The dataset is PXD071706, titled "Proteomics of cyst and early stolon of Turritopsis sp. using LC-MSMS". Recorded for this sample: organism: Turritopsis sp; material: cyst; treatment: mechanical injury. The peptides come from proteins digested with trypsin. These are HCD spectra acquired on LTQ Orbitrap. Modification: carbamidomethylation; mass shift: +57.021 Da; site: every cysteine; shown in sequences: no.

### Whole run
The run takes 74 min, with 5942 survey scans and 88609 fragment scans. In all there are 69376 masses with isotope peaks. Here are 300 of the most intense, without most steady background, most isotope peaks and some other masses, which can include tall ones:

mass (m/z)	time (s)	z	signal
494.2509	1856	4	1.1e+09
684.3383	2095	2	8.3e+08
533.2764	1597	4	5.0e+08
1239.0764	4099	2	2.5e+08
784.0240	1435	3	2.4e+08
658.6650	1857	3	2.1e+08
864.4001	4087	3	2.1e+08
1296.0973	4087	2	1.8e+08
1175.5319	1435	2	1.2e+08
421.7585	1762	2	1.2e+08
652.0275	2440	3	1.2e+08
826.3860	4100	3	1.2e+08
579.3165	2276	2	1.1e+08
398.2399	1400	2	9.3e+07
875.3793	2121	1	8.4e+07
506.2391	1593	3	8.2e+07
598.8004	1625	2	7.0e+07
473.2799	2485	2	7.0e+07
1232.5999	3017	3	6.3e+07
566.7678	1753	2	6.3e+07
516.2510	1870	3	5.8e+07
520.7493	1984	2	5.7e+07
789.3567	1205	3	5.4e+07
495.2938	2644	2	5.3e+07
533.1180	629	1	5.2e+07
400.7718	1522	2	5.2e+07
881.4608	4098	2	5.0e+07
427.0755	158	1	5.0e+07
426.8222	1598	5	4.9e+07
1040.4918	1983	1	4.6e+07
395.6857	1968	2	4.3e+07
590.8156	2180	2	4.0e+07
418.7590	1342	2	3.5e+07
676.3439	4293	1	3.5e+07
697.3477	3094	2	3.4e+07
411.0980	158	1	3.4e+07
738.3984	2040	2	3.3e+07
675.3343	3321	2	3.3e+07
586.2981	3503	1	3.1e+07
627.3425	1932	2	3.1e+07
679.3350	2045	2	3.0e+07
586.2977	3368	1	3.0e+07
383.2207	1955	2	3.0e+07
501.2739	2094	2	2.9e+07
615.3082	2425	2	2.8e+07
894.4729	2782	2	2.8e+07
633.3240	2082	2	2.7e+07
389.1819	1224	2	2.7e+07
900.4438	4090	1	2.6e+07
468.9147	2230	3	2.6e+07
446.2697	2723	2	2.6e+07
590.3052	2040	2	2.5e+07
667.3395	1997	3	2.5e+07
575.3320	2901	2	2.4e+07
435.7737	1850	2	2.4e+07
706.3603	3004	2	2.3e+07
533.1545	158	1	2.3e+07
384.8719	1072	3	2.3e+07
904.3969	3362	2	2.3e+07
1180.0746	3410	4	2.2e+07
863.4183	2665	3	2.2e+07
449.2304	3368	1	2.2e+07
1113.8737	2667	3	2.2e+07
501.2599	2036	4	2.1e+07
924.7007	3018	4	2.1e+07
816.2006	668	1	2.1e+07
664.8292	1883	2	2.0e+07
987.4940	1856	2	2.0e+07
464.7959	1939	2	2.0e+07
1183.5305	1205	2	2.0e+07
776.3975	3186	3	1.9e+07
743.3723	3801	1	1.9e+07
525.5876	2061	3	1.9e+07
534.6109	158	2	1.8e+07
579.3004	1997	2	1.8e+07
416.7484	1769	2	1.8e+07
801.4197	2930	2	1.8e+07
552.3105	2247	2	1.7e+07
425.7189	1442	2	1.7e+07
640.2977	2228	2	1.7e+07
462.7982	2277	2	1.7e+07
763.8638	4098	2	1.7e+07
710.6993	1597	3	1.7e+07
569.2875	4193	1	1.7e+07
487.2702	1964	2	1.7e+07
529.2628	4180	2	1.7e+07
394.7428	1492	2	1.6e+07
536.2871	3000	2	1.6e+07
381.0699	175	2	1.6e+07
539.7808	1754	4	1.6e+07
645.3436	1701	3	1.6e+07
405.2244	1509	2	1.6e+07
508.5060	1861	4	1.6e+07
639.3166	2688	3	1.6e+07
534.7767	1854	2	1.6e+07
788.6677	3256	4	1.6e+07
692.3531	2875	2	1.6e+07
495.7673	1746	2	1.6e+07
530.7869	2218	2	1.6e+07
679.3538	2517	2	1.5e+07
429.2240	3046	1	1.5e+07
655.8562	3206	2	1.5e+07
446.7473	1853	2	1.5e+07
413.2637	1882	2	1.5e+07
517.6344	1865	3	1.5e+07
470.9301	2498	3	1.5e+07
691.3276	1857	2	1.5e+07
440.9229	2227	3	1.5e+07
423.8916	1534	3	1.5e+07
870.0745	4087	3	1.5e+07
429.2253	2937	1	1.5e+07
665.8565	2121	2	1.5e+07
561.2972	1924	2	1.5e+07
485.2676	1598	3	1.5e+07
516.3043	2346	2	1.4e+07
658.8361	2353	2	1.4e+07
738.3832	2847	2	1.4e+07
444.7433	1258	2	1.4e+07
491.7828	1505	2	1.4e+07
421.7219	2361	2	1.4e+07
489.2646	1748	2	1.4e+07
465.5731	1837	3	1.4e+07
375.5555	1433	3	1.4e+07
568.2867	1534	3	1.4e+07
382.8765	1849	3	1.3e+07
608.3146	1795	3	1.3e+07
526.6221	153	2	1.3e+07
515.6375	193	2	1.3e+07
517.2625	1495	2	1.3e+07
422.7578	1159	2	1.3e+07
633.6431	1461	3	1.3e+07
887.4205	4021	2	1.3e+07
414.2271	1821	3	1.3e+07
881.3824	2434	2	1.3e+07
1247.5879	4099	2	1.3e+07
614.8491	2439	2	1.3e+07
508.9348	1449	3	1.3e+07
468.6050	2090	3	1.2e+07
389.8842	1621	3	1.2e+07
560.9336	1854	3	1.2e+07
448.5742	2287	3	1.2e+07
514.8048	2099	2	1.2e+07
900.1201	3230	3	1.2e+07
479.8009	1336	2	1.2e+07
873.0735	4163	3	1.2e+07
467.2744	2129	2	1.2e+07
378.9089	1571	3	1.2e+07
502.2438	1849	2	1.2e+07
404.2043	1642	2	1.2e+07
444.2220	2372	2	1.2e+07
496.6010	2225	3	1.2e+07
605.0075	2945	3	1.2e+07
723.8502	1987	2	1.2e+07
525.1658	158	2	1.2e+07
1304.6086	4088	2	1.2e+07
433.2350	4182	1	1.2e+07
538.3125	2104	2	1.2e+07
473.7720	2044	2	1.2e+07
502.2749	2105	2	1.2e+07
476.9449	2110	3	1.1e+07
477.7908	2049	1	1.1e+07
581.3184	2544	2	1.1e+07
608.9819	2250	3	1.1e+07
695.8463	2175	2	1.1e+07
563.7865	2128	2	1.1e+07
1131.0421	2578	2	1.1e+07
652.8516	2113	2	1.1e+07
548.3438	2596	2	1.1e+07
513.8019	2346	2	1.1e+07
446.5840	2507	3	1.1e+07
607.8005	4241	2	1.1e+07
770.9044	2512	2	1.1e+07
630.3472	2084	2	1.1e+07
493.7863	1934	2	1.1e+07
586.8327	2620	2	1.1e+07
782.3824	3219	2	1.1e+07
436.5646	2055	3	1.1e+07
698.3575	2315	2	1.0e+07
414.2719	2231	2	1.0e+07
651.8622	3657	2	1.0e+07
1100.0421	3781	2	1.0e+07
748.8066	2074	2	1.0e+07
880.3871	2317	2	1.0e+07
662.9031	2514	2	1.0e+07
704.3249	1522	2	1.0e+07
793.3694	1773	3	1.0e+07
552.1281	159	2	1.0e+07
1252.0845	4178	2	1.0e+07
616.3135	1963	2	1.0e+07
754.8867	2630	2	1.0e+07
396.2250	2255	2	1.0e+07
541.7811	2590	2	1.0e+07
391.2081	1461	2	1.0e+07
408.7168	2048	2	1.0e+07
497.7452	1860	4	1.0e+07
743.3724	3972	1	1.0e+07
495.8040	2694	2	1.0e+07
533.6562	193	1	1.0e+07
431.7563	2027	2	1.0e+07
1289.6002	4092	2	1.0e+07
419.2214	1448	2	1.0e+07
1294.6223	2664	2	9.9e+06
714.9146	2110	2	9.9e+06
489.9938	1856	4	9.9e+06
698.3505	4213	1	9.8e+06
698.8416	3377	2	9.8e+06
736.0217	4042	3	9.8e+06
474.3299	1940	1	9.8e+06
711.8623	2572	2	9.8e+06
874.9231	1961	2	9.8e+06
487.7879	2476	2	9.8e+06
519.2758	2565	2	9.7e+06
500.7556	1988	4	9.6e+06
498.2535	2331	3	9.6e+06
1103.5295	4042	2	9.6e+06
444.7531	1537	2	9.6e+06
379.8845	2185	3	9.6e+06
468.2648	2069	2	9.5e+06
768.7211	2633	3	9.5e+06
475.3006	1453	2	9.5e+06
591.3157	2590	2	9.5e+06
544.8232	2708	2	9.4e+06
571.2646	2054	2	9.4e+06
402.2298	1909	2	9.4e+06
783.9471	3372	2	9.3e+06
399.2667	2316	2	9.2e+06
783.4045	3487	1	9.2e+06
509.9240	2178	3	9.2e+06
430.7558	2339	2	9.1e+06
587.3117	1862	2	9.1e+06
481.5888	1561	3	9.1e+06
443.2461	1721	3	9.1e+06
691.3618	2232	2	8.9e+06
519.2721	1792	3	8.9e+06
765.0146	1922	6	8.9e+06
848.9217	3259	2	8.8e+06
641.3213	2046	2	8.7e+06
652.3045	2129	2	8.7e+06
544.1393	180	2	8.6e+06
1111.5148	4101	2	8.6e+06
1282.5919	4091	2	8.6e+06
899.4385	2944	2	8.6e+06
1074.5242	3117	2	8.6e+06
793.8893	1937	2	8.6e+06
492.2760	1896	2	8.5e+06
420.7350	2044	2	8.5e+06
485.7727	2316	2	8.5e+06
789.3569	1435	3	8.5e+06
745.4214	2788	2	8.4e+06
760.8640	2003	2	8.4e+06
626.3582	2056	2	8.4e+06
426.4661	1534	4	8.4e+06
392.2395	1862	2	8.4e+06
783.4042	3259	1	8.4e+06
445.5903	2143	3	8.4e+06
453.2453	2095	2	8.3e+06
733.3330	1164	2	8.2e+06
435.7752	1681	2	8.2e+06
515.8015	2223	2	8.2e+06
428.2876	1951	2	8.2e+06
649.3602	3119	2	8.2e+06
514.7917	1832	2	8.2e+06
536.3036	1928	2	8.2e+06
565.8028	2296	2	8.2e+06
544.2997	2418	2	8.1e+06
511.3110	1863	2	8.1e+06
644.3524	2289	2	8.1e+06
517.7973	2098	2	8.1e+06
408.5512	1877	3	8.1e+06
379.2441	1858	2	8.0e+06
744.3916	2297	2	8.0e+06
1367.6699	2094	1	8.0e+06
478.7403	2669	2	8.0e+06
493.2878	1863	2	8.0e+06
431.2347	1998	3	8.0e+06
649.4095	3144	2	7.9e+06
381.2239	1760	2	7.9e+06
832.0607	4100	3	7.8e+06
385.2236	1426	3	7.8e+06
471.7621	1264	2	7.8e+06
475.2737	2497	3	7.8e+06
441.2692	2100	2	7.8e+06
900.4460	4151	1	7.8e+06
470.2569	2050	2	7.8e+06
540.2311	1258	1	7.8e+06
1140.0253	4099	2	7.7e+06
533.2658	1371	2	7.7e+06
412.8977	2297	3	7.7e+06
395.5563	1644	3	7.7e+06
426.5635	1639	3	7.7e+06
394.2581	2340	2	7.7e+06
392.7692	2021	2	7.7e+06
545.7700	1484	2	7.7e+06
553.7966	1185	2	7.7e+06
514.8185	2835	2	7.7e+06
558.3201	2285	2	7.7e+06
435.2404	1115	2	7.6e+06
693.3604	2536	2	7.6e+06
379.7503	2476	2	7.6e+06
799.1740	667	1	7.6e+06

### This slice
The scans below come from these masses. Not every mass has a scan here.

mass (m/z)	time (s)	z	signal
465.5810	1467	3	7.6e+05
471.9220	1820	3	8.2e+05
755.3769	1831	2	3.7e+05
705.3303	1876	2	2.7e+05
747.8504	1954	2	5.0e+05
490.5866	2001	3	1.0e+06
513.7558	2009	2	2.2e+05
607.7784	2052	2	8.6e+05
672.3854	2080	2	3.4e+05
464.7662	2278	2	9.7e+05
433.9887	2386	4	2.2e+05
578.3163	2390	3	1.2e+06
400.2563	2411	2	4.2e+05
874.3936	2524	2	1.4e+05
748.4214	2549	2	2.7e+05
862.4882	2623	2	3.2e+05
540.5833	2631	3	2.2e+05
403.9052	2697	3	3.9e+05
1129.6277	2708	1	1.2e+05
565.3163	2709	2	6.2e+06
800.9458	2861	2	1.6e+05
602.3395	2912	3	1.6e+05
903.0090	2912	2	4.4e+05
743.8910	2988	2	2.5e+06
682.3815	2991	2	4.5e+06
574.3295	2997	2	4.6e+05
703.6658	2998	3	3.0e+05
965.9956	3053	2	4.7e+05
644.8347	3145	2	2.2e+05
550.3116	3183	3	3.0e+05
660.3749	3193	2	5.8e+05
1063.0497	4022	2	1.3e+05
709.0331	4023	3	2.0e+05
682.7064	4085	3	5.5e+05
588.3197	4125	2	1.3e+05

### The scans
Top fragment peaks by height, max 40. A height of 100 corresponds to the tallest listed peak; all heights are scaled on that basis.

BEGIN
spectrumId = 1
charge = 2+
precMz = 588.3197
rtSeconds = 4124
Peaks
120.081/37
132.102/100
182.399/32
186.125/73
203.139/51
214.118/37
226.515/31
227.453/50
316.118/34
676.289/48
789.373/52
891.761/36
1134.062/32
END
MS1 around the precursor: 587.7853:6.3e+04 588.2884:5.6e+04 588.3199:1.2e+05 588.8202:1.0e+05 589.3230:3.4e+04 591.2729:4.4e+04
Likeliest peptide: NVFDEAILAAL [0.99]
Explained peaks: F immonium = 120.08, y1 = 132.10, a2 = 186.13, y2 = 203.14, b2 = 214.12, b6 = 676.29, b7 = 789.37

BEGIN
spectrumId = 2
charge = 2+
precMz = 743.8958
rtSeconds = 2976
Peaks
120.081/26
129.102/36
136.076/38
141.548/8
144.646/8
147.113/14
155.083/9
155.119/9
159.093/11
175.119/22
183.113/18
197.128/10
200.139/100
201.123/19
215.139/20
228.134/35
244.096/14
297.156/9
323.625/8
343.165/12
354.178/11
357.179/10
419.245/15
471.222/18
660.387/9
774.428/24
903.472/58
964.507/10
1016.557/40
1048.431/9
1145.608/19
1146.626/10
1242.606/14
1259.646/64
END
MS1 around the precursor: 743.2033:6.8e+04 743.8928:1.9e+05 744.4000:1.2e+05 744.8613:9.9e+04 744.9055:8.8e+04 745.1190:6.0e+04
Likeliest peptide: unidentified

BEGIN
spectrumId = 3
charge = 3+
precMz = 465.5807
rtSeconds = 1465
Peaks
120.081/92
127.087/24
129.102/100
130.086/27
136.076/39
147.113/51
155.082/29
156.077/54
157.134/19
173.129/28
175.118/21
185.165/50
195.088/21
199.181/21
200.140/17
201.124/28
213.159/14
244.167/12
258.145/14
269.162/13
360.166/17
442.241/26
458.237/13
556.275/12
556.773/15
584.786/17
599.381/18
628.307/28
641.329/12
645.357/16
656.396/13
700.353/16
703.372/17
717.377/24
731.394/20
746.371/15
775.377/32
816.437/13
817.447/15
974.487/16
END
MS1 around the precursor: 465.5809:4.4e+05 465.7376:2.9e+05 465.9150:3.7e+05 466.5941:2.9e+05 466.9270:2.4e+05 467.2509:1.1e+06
Likeliest peptide: unassigned

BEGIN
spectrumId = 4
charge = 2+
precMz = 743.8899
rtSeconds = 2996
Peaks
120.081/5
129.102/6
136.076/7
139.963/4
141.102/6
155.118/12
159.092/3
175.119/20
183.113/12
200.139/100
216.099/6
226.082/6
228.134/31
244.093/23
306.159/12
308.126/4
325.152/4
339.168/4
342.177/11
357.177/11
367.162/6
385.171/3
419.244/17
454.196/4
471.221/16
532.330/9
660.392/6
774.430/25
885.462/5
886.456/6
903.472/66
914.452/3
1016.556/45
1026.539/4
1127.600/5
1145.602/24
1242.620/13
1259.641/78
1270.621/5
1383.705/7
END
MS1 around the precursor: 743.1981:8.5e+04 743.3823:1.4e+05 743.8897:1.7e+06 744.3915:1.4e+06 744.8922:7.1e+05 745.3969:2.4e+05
Likeliest peptide: not identified

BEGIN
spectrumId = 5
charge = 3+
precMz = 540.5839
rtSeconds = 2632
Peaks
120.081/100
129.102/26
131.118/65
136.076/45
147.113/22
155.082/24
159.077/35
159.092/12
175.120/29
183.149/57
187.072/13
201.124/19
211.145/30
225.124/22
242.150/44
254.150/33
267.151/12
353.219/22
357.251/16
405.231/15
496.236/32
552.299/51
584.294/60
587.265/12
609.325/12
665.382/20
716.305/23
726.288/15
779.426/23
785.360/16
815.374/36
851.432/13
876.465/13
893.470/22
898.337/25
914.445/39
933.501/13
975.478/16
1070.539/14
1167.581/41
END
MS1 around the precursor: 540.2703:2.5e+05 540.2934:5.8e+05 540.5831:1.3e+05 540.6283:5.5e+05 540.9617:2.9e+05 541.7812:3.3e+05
Likeliest peptide: HMNLILGDCDEFR [0.99]
Explained peaks: F immonium = 120.08, y1 = 175.12, b4 = 496.24, b5 = 609.33, y5 = 726.29, b7 = 779.43, y7 = 898.34

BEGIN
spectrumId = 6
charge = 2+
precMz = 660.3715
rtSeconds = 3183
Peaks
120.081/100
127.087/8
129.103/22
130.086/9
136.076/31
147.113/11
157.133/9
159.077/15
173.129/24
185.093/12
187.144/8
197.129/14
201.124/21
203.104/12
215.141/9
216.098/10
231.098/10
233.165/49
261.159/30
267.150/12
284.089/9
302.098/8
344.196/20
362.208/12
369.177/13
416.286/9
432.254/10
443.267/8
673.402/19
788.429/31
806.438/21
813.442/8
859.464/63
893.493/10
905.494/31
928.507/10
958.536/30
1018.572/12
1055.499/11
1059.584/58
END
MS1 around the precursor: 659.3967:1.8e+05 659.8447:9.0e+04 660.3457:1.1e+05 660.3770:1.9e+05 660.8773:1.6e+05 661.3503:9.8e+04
Likeliest peptide: FLTVADQLLSGR [0.99]
Explained peaks: F immonium = 120.08, internal-TV-CO = 173.13, internal-LT-CO = 187.14, internal-LT-H2O = 197.13, internal-TV = 201.12, internal-LT = 215.14, a2 = 233.17, b2 = 261.16, b3-H2O = 344.20, b3 = 362.21, y4 = 432.25, b4-H2O = 443.27, y6 = 673.40, y7 = 788.43, y8 = 859.46, y9 = 958.54, y10 = 1059.58

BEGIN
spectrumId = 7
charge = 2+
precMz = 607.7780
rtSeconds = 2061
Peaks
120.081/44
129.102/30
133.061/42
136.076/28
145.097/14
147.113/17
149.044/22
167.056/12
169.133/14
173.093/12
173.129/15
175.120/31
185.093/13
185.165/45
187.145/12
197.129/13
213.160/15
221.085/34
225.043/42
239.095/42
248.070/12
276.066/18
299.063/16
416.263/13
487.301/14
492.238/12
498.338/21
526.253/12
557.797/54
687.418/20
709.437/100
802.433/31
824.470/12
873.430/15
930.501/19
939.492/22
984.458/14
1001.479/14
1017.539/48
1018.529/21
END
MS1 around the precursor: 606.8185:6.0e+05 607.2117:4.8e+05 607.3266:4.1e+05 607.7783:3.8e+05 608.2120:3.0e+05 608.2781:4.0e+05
Likeliest peptide: DCDDPNPLIR [0.99]
Explained peaks: y1 = 175.12, a2 = 248.07, b2 = 276.07, y4 = 498.34, y6 = 709.44, y7 = 824.47, y8 = 939.49

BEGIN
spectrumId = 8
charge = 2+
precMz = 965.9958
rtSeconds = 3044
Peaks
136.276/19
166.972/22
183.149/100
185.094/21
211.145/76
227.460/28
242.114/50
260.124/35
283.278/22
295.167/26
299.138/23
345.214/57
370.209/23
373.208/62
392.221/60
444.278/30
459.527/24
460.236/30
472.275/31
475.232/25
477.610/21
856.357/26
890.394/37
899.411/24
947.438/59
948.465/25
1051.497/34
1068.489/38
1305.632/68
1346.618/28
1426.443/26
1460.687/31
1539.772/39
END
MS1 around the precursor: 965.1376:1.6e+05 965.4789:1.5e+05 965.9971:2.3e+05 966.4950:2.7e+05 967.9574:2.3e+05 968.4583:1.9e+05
Likeliest peptide: TTGIVLDSGDGVSHTVPIY [0.90]
Explained peaks: b2-H2O = 185.09, b3-H2O = 242.11, b3 = 260.12, y2 = 295.17, a4 = 345.21, b4 = 373.21, y3 = 392.22, b5 = 472.28, y13 = 1346.62, b16 = 1539.77

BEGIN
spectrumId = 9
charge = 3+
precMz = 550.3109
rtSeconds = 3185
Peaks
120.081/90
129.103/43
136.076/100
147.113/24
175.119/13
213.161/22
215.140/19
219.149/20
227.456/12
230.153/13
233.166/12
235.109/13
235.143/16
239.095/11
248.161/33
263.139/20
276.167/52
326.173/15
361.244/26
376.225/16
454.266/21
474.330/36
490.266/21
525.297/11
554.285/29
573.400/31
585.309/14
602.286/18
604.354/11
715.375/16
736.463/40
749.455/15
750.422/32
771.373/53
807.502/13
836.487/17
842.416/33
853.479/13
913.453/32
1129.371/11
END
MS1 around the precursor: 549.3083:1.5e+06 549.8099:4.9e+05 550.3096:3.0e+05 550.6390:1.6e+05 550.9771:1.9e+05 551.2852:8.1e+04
Likeliest peptide: KPDIMADAAYVILTK [0.90]
Explained peaks: y1-H2O = 129.10, Y immonium = 136.08, y1 = 147.11, internal-VI = 213.16, internal-LT = 215.14, y2-H2O = 230.15, internal-AY = 235.11, internal-YV-CO = 235.14, y2 = 248.16, internal-YV = 263.14, internal-PDI = 326.17, y3 = 361.24, internal-YVI = 376.23, b4 = 454.27, y4 = 474.33, y5 = 573.40, b5 = 585.31, y6 = 736.46, b7 = 771.37, y7 = 807.50, b8 = 842.42, b9 = 913.45

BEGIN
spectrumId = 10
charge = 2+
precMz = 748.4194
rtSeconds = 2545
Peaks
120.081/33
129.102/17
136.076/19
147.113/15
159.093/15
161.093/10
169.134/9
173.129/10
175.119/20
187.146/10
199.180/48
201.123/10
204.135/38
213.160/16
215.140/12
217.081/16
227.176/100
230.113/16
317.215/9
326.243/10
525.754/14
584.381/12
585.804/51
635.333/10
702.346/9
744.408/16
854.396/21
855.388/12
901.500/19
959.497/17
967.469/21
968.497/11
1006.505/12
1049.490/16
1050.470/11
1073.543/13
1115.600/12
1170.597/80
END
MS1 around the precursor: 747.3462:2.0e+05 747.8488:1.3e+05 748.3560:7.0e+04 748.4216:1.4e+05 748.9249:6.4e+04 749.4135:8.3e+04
Likeliest peptide: LLVPNSQCGPLIGK [0.99]
Explained peaks: y1-H2O = 129.10, y1 = 147.11, a2 = 199.18, y2 = 204.14, internal-LV = 213.16, b2 = 227.18, y3 = 317.22, b3 = 326.24, y6 = 584.38, y11++ = 585.80, y12++ = 635.33, y7 = 744.41, y9 = 959.50, y10 = 1073.54, y11 = 1170.60

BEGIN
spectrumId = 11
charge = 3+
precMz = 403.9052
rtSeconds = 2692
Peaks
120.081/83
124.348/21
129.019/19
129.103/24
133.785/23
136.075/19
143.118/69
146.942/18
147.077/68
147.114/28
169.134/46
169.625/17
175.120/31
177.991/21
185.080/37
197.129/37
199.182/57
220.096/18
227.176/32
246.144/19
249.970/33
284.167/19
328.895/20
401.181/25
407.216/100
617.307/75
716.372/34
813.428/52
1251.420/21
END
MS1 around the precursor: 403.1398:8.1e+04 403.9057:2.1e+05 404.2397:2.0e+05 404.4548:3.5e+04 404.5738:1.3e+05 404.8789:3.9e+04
Likeliest peptide: LLGIPVGEFHK [0.99]
Explained peaks: F immonium = 120.08, y1-H2O = 129.10, y1 = 147.11, internal-PV-CO = 169.13, internal-PV = 197.13, a2 = 199.18, b2 = 227.18, y2 = 284.17, y7++ = 407.22, y5 = 617.31, y6 = 716.37, y7 = 813.43

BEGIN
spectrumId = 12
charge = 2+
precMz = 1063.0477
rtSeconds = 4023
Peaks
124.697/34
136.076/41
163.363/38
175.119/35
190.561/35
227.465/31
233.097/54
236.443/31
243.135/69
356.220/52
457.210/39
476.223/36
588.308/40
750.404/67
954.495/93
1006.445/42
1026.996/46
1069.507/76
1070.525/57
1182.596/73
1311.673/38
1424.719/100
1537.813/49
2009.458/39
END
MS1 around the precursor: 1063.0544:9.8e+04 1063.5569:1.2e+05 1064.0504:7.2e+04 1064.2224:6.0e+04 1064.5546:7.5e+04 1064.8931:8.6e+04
Likeliest peptide: TMLELLNQLDGFSSTSQIK [0.90]
Explained peaks: b2 = 233.10, internal-LE = 243.14, internal-LEL = 356.22, b4-H2O = 457.21, b5 = 588.31, y7 = 750.40, y9 = 954.50, y10 = 1069.51, y11 = 1182.60, y13 = 1424.72, y14 = 1537.81

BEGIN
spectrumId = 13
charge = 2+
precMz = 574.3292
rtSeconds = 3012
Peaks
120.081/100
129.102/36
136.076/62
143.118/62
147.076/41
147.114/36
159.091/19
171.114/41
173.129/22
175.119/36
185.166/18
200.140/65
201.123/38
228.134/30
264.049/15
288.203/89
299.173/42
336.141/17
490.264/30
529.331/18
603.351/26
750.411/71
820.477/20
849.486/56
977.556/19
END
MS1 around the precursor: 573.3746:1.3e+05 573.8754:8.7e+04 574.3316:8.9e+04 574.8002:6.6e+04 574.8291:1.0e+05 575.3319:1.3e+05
Likeliest peptide: GLQVFISDIR [0.99]
Explained peaks: F immonium = 120.08, a2 = 143.12, b2 = 171.11, internal-IS-CO = 173.13, y1 = 175.12, internal-QV-CO = 200.14, internal-IS = 201.12, internal-QV = 228.13, y2 = 288.20, b3 = 299.17, y4 = 490.26, y5 = 603.35, y6 = 750.41, y7 = 849.49, y8 = 977.56

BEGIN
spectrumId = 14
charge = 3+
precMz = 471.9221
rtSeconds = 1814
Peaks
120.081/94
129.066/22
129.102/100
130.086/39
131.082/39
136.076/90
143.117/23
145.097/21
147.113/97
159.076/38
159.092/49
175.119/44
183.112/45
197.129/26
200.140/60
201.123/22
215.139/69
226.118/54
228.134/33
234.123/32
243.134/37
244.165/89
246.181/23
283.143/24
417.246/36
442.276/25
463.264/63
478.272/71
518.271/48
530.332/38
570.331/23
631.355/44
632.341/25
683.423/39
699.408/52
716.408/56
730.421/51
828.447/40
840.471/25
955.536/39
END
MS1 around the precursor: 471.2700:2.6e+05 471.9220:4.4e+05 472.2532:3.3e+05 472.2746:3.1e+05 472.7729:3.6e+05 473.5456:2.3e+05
Likeliest peptide: ASQTAPQVLFSHK [0.99]
Explained peaks: F immonium = 120.08, y1-H2O = 129.10, y1-NH3 = 130.09, a2 = 131.08, y1 = 147.11, b2 = 159.08, y8++ = 478.27, y4 = 518.27, y5 = 631.36, y6 = 730.42, y7-H2O = 840.47, y8 = 955.54

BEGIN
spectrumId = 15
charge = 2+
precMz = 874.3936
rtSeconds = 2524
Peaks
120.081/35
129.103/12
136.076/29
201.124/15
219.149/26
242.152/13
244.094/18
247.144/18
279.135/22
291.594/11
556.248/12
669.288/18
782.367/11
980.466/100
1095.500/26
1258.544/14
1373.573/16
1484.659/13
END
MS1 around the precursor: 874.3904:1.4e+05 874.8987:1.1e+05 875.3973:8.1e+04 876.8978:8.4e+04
Likeliest peptide: FVQDYDPTIEDSYR [0.99]
Explained peaks: F immonium = 120.08, Y immonium = 136.08, a2 = 219.15, internal-QD = 244.09, b2 = 247.14, y5 = 669.29, y6 = 782.37, y8 = 980.47, y9 = 1095.50, y10 = 1258.54, y11 = 1373.57

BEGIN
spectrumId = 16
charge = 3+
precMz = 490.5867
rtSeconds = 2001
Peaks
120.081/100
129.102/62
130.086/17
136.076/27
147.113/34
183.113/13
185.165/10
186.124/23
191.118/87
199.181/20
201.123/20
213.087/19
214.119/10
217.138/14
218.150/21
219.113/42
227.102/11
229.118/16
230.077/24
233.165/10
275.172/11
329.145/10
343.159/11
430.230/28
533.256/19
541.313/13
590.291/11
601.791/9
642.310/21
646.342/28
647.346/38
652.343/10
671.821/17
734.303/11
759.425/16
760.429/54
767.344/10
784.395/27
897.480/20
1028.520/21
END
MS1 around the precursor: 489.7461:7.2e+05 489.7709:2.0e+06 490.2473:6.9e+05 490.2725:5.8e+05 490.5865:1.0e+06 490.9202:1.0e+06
Likeliest peptide: LDNVMLDQSGHIK [0.99]
Explained peaks: y1-H2O = 129.10, y1-NH3 = 130.09, y1 = 147.11, a2 = 201.12, b2 = 229.12, b3 = 343.16, y5 = 541.31, y6-NH3 = 652.34, y7 = 784.40, y8 = 897.48, y9 = 1028.52

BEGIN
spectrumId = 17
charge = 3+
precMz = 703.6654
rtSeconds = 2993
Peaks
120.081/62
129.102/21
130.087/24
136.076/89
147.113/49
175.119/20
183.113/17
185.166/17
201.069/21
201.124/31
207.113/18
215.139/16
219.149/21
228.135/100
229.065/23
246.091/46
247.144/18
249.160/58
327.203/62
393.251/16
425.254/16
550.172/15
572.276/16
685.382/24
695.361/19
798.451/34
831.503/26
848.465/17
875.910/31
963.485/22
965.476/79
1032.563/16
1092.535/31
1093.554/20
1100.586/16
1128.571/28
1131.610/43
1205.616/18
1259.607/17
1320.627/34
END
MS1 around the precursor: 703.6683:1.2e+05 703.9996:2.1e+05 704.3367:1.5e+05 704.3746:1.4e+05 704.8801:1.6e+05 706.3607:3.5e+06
Likeliest peptide: MNLSDEVDLEDYVARPDK [0.90]
Explained peaks: y1-H2O = 129.10, y1-NH3 = 130.09, Y immonium = 136.08, y1 = 147.11, b2-NH3 = 229.07, b2 = 246.09, y7 = 848.47, b15++ = 875.91, y8 = 963.49, y9 = 1092.54, y10 = 1205.62

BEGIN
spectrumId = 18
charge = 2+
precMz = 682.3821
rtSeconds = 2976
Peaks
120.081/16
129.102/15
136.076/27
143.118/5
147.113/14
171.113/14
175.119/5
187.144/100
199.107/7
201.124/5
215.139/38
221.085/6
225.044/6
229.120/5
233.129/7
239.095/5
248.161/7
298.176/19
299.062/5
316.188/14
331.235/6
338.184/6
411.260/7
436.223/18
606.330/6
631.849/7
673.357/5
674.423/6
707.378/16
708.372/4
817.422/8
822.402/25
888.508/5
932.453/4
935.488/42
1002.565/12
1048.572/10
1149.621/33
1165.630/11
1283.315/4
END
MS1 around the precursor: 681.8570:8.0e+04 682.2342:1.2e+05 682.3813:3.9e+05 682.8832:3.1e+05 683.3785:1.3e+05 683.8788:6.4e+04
Likeliest peptide: unknown

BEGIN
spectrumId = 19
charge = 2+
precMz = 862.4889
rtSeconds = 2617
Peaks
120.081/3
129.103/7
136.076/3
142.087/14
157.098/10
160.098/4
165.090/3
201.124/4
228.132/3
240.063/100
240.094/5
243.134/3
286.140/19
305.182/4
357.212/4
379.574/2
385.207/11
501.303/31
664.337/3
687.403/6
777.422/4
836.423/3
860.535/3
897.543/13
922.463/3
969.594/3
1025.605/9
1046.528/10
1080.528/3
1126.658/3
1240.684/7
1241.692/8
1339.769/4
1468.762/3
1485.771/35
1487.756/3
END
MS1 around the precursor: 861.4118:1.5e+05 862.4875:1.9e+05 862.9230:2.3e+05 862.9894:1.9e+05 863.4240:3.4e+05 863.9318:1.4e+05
Likeliest peptide: GVEVVNTGAPISVPVGTK [0.99]
Explained peaks: a2 = 129.10, b2 = 157.10, b3 = 286.14, y3 = 305.18, a4 = 357.21, b4 = 385.21, y5 = 501.30, y7 = 687.40, y9 = 897.54, y11 = 1025.61, y12 = 1126.66, y13 = 1240.68, y13 iso1 = 1241.69, y14 = 1339.77

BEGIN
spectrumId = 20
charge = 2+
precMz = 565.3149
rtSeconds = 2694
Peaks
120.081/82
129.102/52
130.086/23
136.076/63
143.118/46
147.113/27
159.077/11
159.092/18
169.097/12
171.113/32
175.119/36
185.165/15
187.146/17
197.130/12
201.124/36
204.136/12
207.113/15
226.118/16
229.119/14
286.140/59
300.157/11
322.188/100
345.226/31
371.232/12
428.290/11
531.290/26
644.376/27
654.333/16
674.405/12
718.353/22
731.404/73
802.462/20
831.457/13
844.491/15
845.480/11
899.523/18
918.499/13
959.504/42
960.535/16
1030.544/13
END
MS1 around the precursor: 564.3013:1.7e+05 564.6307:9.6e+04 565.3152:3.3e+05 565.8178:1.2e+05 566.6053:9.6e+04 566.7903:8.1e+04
Likeliest peptide: VADISLADLGR [0.99]
Explained peaks: a2 = 143.12, b2 = 171.11, y1 = 175.12, b3 = 286.14, internal-ADI = 300.16, y3 = 345.23, y5 = 531.29, y6 = 644.38, y7 = 731.40, y8 = 844.49, y10 = 1030.54

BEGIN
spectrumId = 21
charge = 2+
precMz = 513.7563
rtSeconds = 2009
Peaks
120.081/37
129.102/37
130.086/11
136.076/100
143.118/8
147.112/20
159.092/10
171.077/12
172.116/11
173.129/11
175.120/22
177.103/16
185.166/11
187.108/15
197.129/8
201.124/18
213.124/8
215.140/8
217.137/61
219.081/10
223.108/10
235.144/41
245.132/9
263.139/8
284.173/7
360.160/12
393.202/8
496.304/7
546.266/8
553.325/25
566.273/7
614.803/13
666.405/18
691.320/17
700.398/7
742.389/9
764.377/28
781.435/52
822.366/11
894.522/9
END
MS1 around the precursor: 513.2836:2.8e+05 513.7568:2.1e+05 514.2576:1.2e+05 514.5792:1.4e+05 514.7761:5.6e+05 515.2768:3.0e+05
Likeliest peptide: YVAFDFHK [0.95]
Explained peaks: F immonium = 120.08, y1-H2O = 129.10, y1-NH3 = 130.09, Y immonium = 136.08, y1 = 147.11, a2 = 235.14, b2-H2O = 245.13, b2 = 263.14, y2 = 284.17, y4 = 546.27, y6 = 764.38

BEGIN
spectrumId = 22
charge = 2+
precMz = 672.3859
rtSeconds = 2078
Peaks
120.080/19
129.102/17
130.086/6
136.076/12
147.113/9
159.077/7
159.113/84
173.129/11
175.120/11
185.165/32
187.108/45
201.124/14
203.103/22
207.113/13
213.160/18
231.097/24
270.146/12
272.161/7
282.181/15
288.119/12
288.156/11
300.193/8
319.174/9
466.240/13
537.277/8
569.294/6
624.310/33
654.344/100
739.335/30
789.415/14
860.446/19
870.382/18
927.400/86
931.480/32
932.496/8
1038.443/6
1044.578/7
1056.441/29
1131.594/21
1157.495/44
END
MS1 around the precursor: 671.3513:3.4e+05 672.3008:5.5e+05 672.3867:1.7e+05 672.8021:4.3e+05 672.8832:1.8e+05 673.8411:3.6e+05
Likeliest peptide: VLSIAASQENAIK [0.99]
Explained peaks: y1-H2O = 129.10, y1-NH3 = 130.09, y1 = 147.11, a2 = 185.17, b2 = 213.16, internal-SIA = 272.16, b3-H2O = 282.18, b3 = 300.19, y9++ = 466.24, y7 = 789.42, y8 = 860.45, y9 = 931.48, y10 = 1044.58, y11 = 1131.59

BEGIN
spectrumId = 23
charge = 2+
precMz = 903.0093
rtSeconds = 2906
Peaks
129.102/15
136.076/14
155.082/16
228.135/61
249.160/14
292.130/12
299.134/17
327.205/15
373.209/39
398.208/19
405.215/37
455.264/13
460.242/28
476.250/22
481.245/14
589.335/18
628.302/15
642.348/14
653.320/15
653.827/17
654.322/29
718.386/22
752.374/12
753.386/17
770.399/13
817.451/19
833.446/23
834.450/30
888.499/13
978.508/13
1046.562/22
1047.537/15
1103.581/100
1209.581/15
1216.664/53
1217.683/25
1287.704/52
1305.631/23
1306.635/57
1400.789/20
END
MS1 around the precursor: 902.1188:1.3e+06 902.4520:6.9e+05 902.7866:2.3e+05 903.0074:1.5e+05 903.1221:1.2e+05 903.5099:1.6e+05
Likeliest peptide: IYQLAIGGTAVGTGLNTR [0.90]
Explained peaks: Y immonium = 136.08, internal-IGG = 228.14, a2 = 249.16, b3 = 405.22, internal-YQLA = 476.25, b5 = 589.34, y7 = 718.39, y8 = 817.45, y9 = 888.50, y11 = 1046.56, y12 = 1103.58, y13 = 1216.66, y14 = 1287.70, y15 = 1400.79

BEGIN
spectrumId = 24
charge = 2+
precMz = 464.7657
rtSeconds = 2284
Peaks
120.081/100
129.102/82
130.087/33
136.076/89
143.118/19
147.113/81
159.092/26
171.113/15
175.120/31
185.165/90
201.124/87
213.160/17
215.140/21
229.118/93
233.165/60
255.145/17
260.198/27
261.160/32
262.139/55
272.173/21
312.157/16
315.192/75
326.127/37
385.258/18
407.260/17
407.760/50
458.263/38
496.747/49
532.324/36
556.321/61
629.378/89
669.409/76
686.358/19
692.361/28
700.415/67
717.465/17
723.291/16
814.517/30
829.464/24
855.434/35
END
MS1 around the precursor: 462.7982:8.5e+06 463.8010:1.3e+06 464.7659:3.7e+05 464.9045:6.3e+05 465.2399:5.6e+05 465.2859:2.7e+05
Likeliest peptide: unassigned

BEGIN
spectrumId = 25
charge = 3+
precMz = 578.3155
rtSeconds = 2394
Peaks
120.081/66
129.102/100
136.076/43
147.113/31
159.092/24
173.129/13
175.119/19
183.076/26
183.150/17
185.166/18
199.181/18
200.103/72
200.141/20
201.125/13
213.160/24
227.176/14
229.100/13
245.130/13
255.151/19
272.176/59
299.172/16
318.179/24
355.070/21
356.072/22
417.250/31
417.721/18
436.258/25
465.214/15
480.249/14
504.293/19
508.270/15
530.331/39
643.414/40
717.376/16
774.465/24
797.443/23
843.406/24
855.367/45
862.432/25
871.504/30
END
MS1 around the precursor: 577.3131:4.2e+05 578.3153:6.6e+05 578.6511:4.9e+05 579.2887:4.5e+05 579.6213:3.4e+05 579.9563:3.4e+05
Likeliest peptide: VKDIEEFPMILVGNK isolated at M+1 [0.99]
Explained peaks: F immonium = 120.08, y1-H2O = 129.10, y1 = 147.11, y3 = 318.18, y4 = 417.25, y8++ = 436.26, y5 = 530.33, y6 = 643.41, y7 = 774.47, y8 = 871.50

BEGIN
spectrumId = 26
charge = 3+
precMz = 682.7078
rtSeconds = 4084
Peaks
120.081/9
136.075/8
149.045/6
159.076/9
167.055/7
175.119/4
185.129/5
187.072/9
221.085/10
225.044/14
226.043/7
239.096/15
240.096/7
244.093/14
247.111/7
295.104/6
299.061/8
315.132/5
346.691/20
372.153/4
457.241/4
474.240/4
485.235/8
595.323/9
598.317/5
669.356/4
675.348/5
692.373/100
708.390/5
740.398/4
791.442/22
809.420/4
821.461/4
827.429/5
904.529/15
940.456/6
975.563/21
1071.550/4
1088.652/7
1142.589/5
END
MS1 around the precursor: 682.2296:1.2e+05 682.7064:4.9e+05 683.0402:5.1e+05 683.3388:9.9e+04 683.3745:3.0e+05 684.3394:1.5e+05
Likeliest peptide: unidentified

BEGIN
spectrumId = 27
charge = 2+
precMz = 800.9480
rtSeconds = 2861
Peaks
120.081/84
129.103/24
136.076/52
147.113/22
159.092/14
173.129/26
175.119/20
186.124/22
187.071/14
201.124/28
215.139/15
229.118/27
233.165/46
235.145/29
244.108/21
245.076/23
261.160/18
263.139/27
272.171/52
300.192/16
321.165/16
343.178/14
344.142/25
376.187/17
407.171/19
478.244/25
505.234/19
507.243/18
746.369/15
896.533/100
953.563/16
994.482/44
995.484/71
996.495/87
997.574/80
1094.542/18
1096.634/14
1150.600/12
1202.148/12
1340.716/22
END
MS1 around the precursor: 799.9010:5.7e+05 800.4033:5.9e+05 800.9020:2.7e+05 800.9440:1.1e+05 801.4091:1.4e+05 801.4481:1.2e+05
Likeliest peptide: FIDEVTPVNVQAIR [0.80]
Explained peaks: F immonium = 120.08, y1 = 175.12, a2 = 233.17, b2 = 261.16, internal-DEV = 344.14, b3 = 376.19, b4 = 505.23, y8 = 896.53, y9 = 997.57, y12 = 1340.72

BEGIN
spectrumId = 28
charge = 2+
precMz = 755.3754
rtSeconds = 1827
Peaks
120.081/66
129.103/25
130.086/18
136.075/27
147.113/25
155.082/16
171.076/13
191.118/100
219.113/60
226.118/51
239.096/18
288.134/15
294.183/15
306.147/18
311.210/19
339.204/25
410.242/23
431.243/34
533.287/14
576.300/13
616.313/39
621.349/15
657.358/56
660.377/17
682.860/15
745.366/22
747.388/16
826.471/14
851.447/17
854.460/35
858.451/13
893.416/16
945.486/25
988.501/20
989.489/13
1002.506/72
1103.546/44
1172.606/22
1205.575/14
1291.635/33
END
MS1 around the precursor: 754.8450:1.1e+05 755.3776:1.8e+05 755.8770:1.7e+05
Likeliest peptide: AFSTTGSLEGQHFK [0.99]
Explained peaks: F immonium = 120.08, y1-H2O = 129.10, y1-NH3 = 130.09, y1 = 147.11, a2 = 191.12, b2 = 219.11, b3-H2O = 288.13, y2 = 294.18, b3 = 306.15, y3 = 431.24, y6 = 745.37, y7 = 858.45, y8 = 945.49, y9 = 1002.51, y10 = 1103.55, y12 = 1291.64

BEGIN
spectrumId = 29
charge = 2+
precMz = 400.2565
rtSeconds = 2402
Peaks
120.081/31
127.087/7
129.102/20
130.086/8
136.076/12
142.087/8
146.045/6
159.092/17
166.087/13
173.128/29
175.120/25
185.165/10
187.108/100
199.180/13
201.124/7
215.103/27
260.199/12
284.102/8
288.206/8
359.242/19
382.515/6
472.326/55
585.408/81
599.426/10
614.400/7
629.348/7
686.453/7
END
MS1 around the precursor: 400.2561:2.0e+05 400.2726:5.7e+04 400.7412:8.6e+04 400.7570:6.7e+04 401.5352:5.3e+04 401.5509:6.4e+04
Likeliest peptide: DVILAIR [0.99]
Explained peaks: y1 = 175.12, a2 = 187.11, b2 = 215.10, y2 = 288.21, y3 = 359.24, y4 = 472.33, y5 = 585.41

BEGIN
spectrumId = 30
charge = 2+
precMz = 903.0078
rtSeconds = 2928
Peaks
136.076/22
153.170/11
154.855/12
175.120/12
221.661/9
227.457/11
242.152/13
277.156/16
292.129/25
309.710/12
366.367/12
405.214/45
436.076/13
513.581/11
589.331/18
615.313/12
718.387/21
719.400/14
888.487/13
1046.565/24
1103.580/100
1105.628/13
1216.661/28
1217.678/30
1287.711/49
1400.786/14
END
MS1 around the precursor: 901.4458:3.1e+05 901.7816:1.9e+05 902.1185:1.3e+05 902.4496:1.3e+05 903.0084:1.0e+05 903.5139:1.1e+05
The same precursor as scan 23 and at about the same time. The peaks in common include scan 23's b5, y7, y9, y11, y12, y13, y14 and y15.
Likeliest peptide: IYQLAIGGTAVGTGLNTR [0.90]
Explained peaks: Y immonium = 136.08, y1 = 175.12, internal-QL = 242.15, b2 = 277.16, internal-YQ = 292.13, b3 = 405.21, b5 = 589.33, y7 = 718.39, y9 = 888.49, y11 = 1046.57, y12 = 1103.58, y13 = 1216.66, y14 = 1287.71, y15 = 1400.79

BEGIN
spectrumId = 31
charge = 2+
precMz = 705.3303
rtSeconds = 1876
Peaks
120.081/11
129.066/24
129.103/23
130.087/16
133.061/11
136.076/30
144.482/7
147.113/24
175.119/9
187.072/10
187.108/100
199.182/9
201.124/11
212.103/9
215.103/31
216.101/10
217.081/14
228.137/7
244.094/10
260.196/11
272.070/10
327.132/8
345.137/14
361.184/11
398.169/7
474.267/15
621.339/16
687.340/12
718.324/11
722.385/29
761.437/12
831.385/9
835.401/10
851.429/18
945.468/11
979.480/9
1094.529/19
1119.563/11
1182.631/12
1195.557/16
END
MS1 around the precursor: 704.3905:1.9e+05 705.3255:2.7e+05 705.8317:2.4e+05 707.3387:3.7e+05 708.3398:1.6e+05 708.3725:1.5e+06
Likeliest peptide: DVTDQETFNNVK [0.99]
Explained peaks: F immonium = 120.08, y1-H2O = 129.10, y1-NH3 = 130.09, y1 = 147.11, a2 = 187.11, internal-VT = 201.12, b2 = 215.10, internal-TD = 217.08, internal-DQ = 244.09, y4 = 474.27, y5 = 621.34, y6 = 722.39, y7 = 851.43, y8 = 979.48, y9 = 1094.53, y10 = 1195.56

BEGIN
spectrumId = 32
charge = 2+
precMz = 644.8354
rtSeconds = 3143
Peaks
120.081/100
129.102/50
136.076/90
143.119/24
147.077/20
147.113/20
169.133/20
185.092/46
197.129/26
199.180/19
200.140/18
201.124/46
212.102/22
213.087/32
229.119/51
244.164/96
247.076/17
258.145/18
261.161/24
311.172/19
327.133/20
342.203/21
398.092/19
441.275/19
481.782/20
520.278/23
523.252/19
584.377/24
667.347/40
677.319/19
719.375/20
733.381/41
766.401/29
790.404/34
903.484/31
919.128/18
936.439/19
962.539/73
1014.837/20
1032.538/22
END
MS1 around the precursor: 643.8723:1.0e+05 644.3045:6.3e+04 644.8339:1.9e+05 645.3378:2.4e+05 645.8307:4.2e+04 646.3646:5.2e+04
Likeliest peptide: DPNPVVFFEPK [0.99]
Explained peaks: F immonium = 120.08, y1-H2O = 129.10, y1 = 147.11, a2 = 185.09, b2 = 213.09, y2 = 244.16, internal-NPV = 311.17, b3 = 327.13, y4 = 520.28, b5 = 523.25, y5 = 667.35, internal-PVVFFE = 719.38, y8 = 962.54

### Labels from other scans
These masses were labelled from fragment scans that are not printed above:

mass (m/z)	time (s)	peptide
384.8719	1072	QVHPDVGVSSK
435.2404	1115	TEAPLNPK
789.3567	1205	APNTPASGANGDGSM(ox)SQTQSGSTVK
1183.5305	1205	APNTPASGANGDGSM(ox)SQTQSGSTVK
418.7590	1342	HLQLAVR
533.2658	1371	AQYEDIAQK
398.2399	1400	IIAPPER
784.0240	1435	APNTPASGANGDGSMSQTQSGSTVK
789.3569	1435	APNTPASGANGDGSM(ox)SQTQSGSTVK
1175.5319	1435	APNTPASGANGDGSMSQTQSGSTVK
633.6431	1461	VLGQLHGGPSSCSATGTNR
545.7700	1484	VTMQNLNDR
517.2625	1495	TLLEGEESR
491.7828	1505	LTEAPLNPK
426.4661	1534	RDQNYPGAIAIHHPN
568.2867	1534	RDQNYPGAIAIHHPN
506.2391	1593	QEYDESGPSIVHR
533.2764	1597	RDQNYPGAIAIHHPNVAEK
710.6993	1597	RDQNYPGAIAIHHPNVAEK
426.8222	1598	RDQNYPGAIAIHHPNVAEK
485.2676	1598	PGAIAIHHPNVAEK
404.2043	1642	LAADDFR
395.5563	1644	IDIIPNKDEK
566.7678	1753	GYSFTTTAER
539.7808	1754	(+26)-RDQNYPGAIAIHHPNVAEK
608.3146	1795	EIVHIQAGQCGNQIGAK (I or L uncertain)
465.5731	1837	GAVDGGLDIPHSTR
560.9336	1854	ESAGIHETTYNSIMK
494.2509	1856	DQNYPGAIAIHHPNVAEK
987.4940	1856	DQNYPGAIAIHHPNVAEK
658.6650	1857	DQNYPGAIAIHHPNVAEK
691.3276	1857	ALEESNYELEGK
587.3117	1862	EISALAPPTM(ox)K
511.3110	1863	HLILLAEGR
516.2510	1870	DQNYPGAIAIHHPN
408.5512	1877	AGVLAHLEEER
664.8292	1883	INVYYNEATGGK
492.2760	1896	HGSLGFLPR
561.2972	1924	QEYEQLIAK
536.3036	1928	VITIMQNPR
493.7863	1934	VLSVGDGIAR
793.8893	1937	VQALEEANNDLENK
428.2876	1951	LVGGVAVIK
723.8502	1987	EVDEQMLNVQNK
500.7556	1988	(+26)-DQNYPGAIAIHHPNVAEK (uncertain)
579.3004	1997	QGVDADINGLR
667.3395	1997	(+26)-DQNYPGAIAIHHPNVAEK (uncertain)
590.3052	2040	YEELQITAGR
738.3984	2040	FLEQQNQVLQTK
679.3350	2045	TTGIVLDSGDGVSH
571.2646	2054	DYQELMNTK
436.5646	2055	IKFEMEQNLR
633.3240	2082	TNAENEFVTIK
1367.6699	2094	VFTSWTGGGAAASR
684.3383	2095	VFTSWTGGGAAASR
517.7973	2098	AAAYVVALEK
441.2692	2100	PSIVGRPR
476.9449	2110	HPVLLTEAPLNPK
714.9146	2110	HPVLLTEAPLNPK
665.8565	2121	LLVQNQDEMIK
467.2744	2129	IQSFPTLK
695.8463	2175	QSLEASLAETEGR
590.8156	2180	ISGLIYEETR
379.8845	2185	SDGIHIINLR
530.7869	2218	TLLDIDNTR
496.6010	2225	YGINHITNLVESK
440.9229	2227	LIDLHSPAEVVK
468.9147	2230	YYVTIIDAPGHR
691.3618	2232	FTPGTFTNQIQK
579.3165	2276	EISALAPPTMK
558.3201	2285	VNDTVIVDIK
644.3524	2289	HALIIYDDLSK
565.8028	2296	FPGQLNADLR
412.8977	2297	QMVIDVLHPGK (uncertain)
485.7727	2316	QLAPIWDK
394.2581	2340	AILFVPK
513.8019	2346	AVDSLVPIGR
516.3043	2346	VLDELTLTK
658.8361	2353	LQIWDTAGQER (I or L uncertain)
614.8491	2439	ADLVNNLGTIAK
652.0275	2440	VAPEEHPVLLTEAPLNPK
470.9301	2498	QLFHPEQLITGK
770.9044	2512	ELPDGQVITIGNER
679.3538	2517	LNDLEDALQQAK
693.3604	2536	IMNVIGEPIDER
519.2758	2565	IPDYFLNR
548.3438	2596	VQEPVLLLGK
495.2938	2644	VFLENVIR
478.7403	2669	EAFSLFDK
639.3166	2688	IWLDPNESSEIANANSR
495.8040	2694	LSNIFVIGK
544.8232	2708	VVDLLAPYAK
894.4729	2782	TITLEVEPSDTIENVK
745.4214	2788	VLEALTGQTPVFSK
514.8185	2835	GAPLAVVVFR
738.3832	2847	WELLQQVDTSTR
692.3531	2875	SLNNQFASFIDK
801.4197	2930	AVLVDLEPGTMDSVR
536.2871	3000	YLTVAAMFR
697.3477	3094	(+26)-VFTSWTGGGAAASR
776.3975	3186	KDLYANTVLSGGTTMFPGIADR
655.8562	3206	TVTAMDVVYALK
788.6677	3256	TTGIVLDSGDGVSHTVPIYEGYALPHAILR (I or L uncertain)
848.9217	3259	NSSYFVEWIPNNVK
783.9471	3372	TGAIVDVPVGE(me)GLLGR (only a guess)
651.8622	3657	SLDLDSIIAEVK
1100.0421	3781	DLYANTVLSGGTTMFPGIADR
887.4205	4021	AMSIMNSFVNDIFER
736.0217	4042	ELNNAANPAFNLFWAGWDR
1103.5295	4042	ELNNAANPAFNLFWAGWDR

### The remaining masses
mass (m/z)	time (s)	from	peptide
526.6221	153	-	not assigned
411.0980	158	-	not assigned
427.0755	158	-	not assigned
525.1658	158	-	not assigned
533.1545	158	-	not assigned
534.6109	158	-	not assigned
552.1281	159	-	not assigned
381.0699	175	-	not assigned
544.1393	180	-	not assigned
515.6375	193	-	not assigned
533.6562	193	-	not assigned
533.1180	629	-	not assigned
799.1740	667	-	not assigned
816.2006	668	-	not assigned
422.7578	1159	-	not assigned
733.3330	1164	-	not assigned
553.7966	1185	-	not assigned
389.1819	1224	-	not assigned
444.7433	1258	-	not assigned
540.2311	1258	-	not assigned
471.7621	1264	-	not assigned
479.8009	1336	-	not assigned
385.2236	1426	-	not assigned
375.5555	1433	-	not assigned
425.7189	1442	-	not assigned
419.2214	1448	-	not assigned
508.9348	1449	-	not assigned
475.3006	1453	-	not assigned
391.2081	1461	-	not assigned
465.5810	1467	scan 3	not assigned
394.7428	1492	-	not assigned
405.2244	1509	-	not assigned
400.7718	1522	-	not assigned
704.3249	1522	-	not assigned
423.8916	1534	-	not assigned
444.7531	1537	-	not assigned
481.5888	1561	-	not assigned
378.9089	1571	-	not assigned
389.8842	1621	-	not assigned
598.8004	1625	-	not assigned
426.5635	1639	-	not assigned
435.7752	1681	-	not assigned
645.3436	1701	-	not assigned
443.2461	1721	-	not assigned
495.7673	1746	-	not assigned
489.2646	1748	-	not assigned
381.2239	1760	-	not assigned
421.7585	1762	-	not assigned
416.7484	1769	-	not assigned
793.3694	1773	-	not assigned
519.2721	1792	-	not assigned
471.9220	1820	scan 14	ASQTAPQVLFSHK
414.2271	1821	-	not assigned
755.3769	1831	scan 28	AFSTTGSLEGQHFK
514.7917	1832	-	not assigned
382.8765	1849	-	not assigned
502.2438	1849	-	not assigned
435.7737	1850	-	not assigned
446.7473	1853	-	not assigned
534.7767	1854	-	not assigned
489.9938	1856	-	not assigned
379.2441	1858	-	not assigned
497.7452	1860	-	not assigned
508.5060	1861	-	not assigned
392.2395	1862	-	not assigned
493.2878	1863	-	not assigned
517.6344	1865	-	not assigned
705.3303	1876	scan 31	DVTDQETFNNVK
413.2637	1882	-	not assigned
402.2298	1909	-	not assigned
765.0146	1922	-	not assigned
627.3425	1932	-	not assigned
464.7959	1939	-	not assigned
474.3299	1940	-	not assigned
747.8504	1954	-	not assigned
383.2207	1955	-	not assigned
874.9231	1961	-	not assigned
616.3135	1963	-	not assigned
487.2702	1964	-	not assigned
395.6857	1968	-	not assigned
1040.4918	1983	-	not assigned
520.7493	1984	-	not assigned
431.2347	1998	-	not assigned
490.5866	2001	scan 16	LDNVMLDQSGHIK
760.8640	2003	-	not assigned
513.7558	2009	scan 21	YVAFDFHK
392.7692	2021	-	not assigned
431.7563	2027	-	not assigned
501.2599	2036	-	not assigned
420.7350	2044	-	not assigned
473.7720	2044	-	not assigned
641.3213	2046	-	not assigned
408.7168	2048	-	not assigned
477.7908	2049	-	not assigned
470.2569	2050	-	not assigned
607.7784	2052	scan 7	DCDDPNPLIR
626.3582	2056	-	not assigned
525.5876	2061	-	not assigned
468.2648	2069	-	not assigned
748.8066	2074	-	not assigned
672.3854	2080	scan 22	VLSIAASQENAIK
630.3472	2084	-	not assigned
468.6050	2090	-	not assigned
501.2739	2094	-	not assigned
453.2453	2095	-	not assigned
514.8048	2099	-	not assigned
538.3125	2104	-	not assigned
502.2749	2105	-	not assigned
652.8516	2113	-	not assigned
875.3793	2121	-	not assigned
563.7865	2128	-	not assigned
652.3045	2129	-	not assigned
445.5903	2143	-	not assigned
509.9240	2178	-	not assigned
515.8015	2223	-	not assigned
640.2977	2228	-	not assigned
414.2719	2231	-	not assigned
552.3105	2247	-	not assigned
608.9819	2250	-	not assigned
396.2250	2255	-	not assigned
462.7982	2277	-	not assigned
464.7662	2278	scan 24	not assigned
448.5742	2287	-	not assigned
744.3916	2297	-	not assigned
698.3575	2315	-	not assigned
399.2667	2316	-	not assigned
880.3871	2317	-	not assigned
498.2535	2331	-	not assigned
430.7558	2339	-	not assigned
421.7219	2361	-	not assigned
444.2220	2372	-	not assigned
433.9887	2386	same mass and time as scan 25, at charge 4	VKDIEEFPMILVGNK isolated at M+1
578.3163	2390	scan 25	VKDIEEFPMILVGNK isolated at M+1
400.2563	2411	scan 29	DVILAIR
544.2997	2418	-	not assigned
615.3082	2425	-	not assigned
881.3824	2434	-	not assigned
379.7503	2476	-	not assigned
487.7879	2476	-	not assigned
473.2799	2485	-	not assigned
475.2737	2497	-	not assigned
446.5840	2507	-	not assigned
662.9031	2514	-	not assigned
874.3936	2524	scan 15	FVQDYDPTIEDSYR
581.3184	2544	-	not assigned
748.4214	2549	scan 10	LLVPNSQCGPLIGK
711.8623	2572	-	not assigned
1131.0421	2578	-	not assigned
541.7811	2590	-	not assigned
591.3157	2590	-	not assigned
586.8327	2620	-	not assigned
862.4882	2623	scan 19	GVEVVNTGAPISVPVGTK
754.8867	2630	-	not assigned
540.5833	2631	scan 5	HMNLILGDCDEFR
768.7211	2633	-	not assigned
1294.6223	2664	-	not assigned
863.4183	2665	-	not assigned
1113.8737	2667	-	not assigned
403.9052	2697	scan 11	LLGIPVGEFHK
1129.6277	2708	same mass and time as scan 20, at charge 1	VADISLADLGR
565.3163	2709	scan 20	VADISLADLGR
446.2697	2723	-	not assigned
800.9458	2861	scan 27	FIDEVTPVNVQAIR (uncertain)
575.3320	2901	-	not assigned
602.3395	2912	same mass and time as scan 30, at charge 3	IYQLAIGGTAVGTGLNTR
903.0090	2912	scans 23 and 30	IYQLAIGGTAVGTGLNTR
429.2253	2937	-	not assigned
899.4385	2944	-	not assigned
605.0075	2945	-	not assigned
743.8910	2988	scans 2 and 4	not assigned
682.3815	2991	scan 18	not assigned
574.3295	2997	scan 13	GLQVFISDIR
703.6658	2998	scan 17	MNLSDEVDLEDYVARPDK
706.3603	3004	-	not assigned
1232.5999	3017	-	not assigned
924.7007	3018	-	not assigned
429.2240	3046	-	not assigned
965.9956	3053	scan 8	TTGIVLDSGDGVSHTVPIY
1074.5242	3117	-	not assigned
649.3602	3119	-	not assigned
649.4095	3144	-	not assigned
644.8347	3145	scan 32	DPNPVVFFEPK
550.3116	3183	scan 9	KPDIMADAAYVILTK
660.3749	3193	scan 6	FLTVADQLLSGR
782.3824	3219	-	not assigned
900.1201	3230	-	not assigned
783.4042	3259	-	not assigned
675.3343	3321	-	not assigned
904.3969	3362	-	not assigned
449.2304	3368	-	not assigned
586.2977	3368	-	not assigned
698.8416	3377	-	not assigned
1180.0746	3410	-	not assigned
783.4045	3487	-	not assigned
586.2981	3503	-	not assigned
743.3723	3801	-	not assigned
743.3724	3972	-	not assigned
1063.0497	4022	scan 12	TMLELLNQLDGFSSTSQIK
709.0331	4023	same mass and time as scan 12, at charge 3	TMLELLNQLDGFSSTSQIK
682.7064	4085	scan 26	not assigned
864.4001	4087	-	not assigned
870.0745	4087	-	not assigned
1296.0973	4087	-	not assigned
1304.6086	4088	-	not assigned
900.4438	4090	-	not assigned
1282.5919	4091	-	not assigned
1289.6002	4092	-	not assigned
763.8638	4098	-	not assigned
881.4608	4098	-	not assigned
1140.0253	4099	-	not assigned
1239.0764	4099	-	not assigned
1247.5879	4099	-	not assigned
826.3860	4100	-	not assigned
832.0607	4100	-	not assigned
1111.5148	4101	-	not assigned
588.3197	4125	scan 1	NVFDEAILAAL
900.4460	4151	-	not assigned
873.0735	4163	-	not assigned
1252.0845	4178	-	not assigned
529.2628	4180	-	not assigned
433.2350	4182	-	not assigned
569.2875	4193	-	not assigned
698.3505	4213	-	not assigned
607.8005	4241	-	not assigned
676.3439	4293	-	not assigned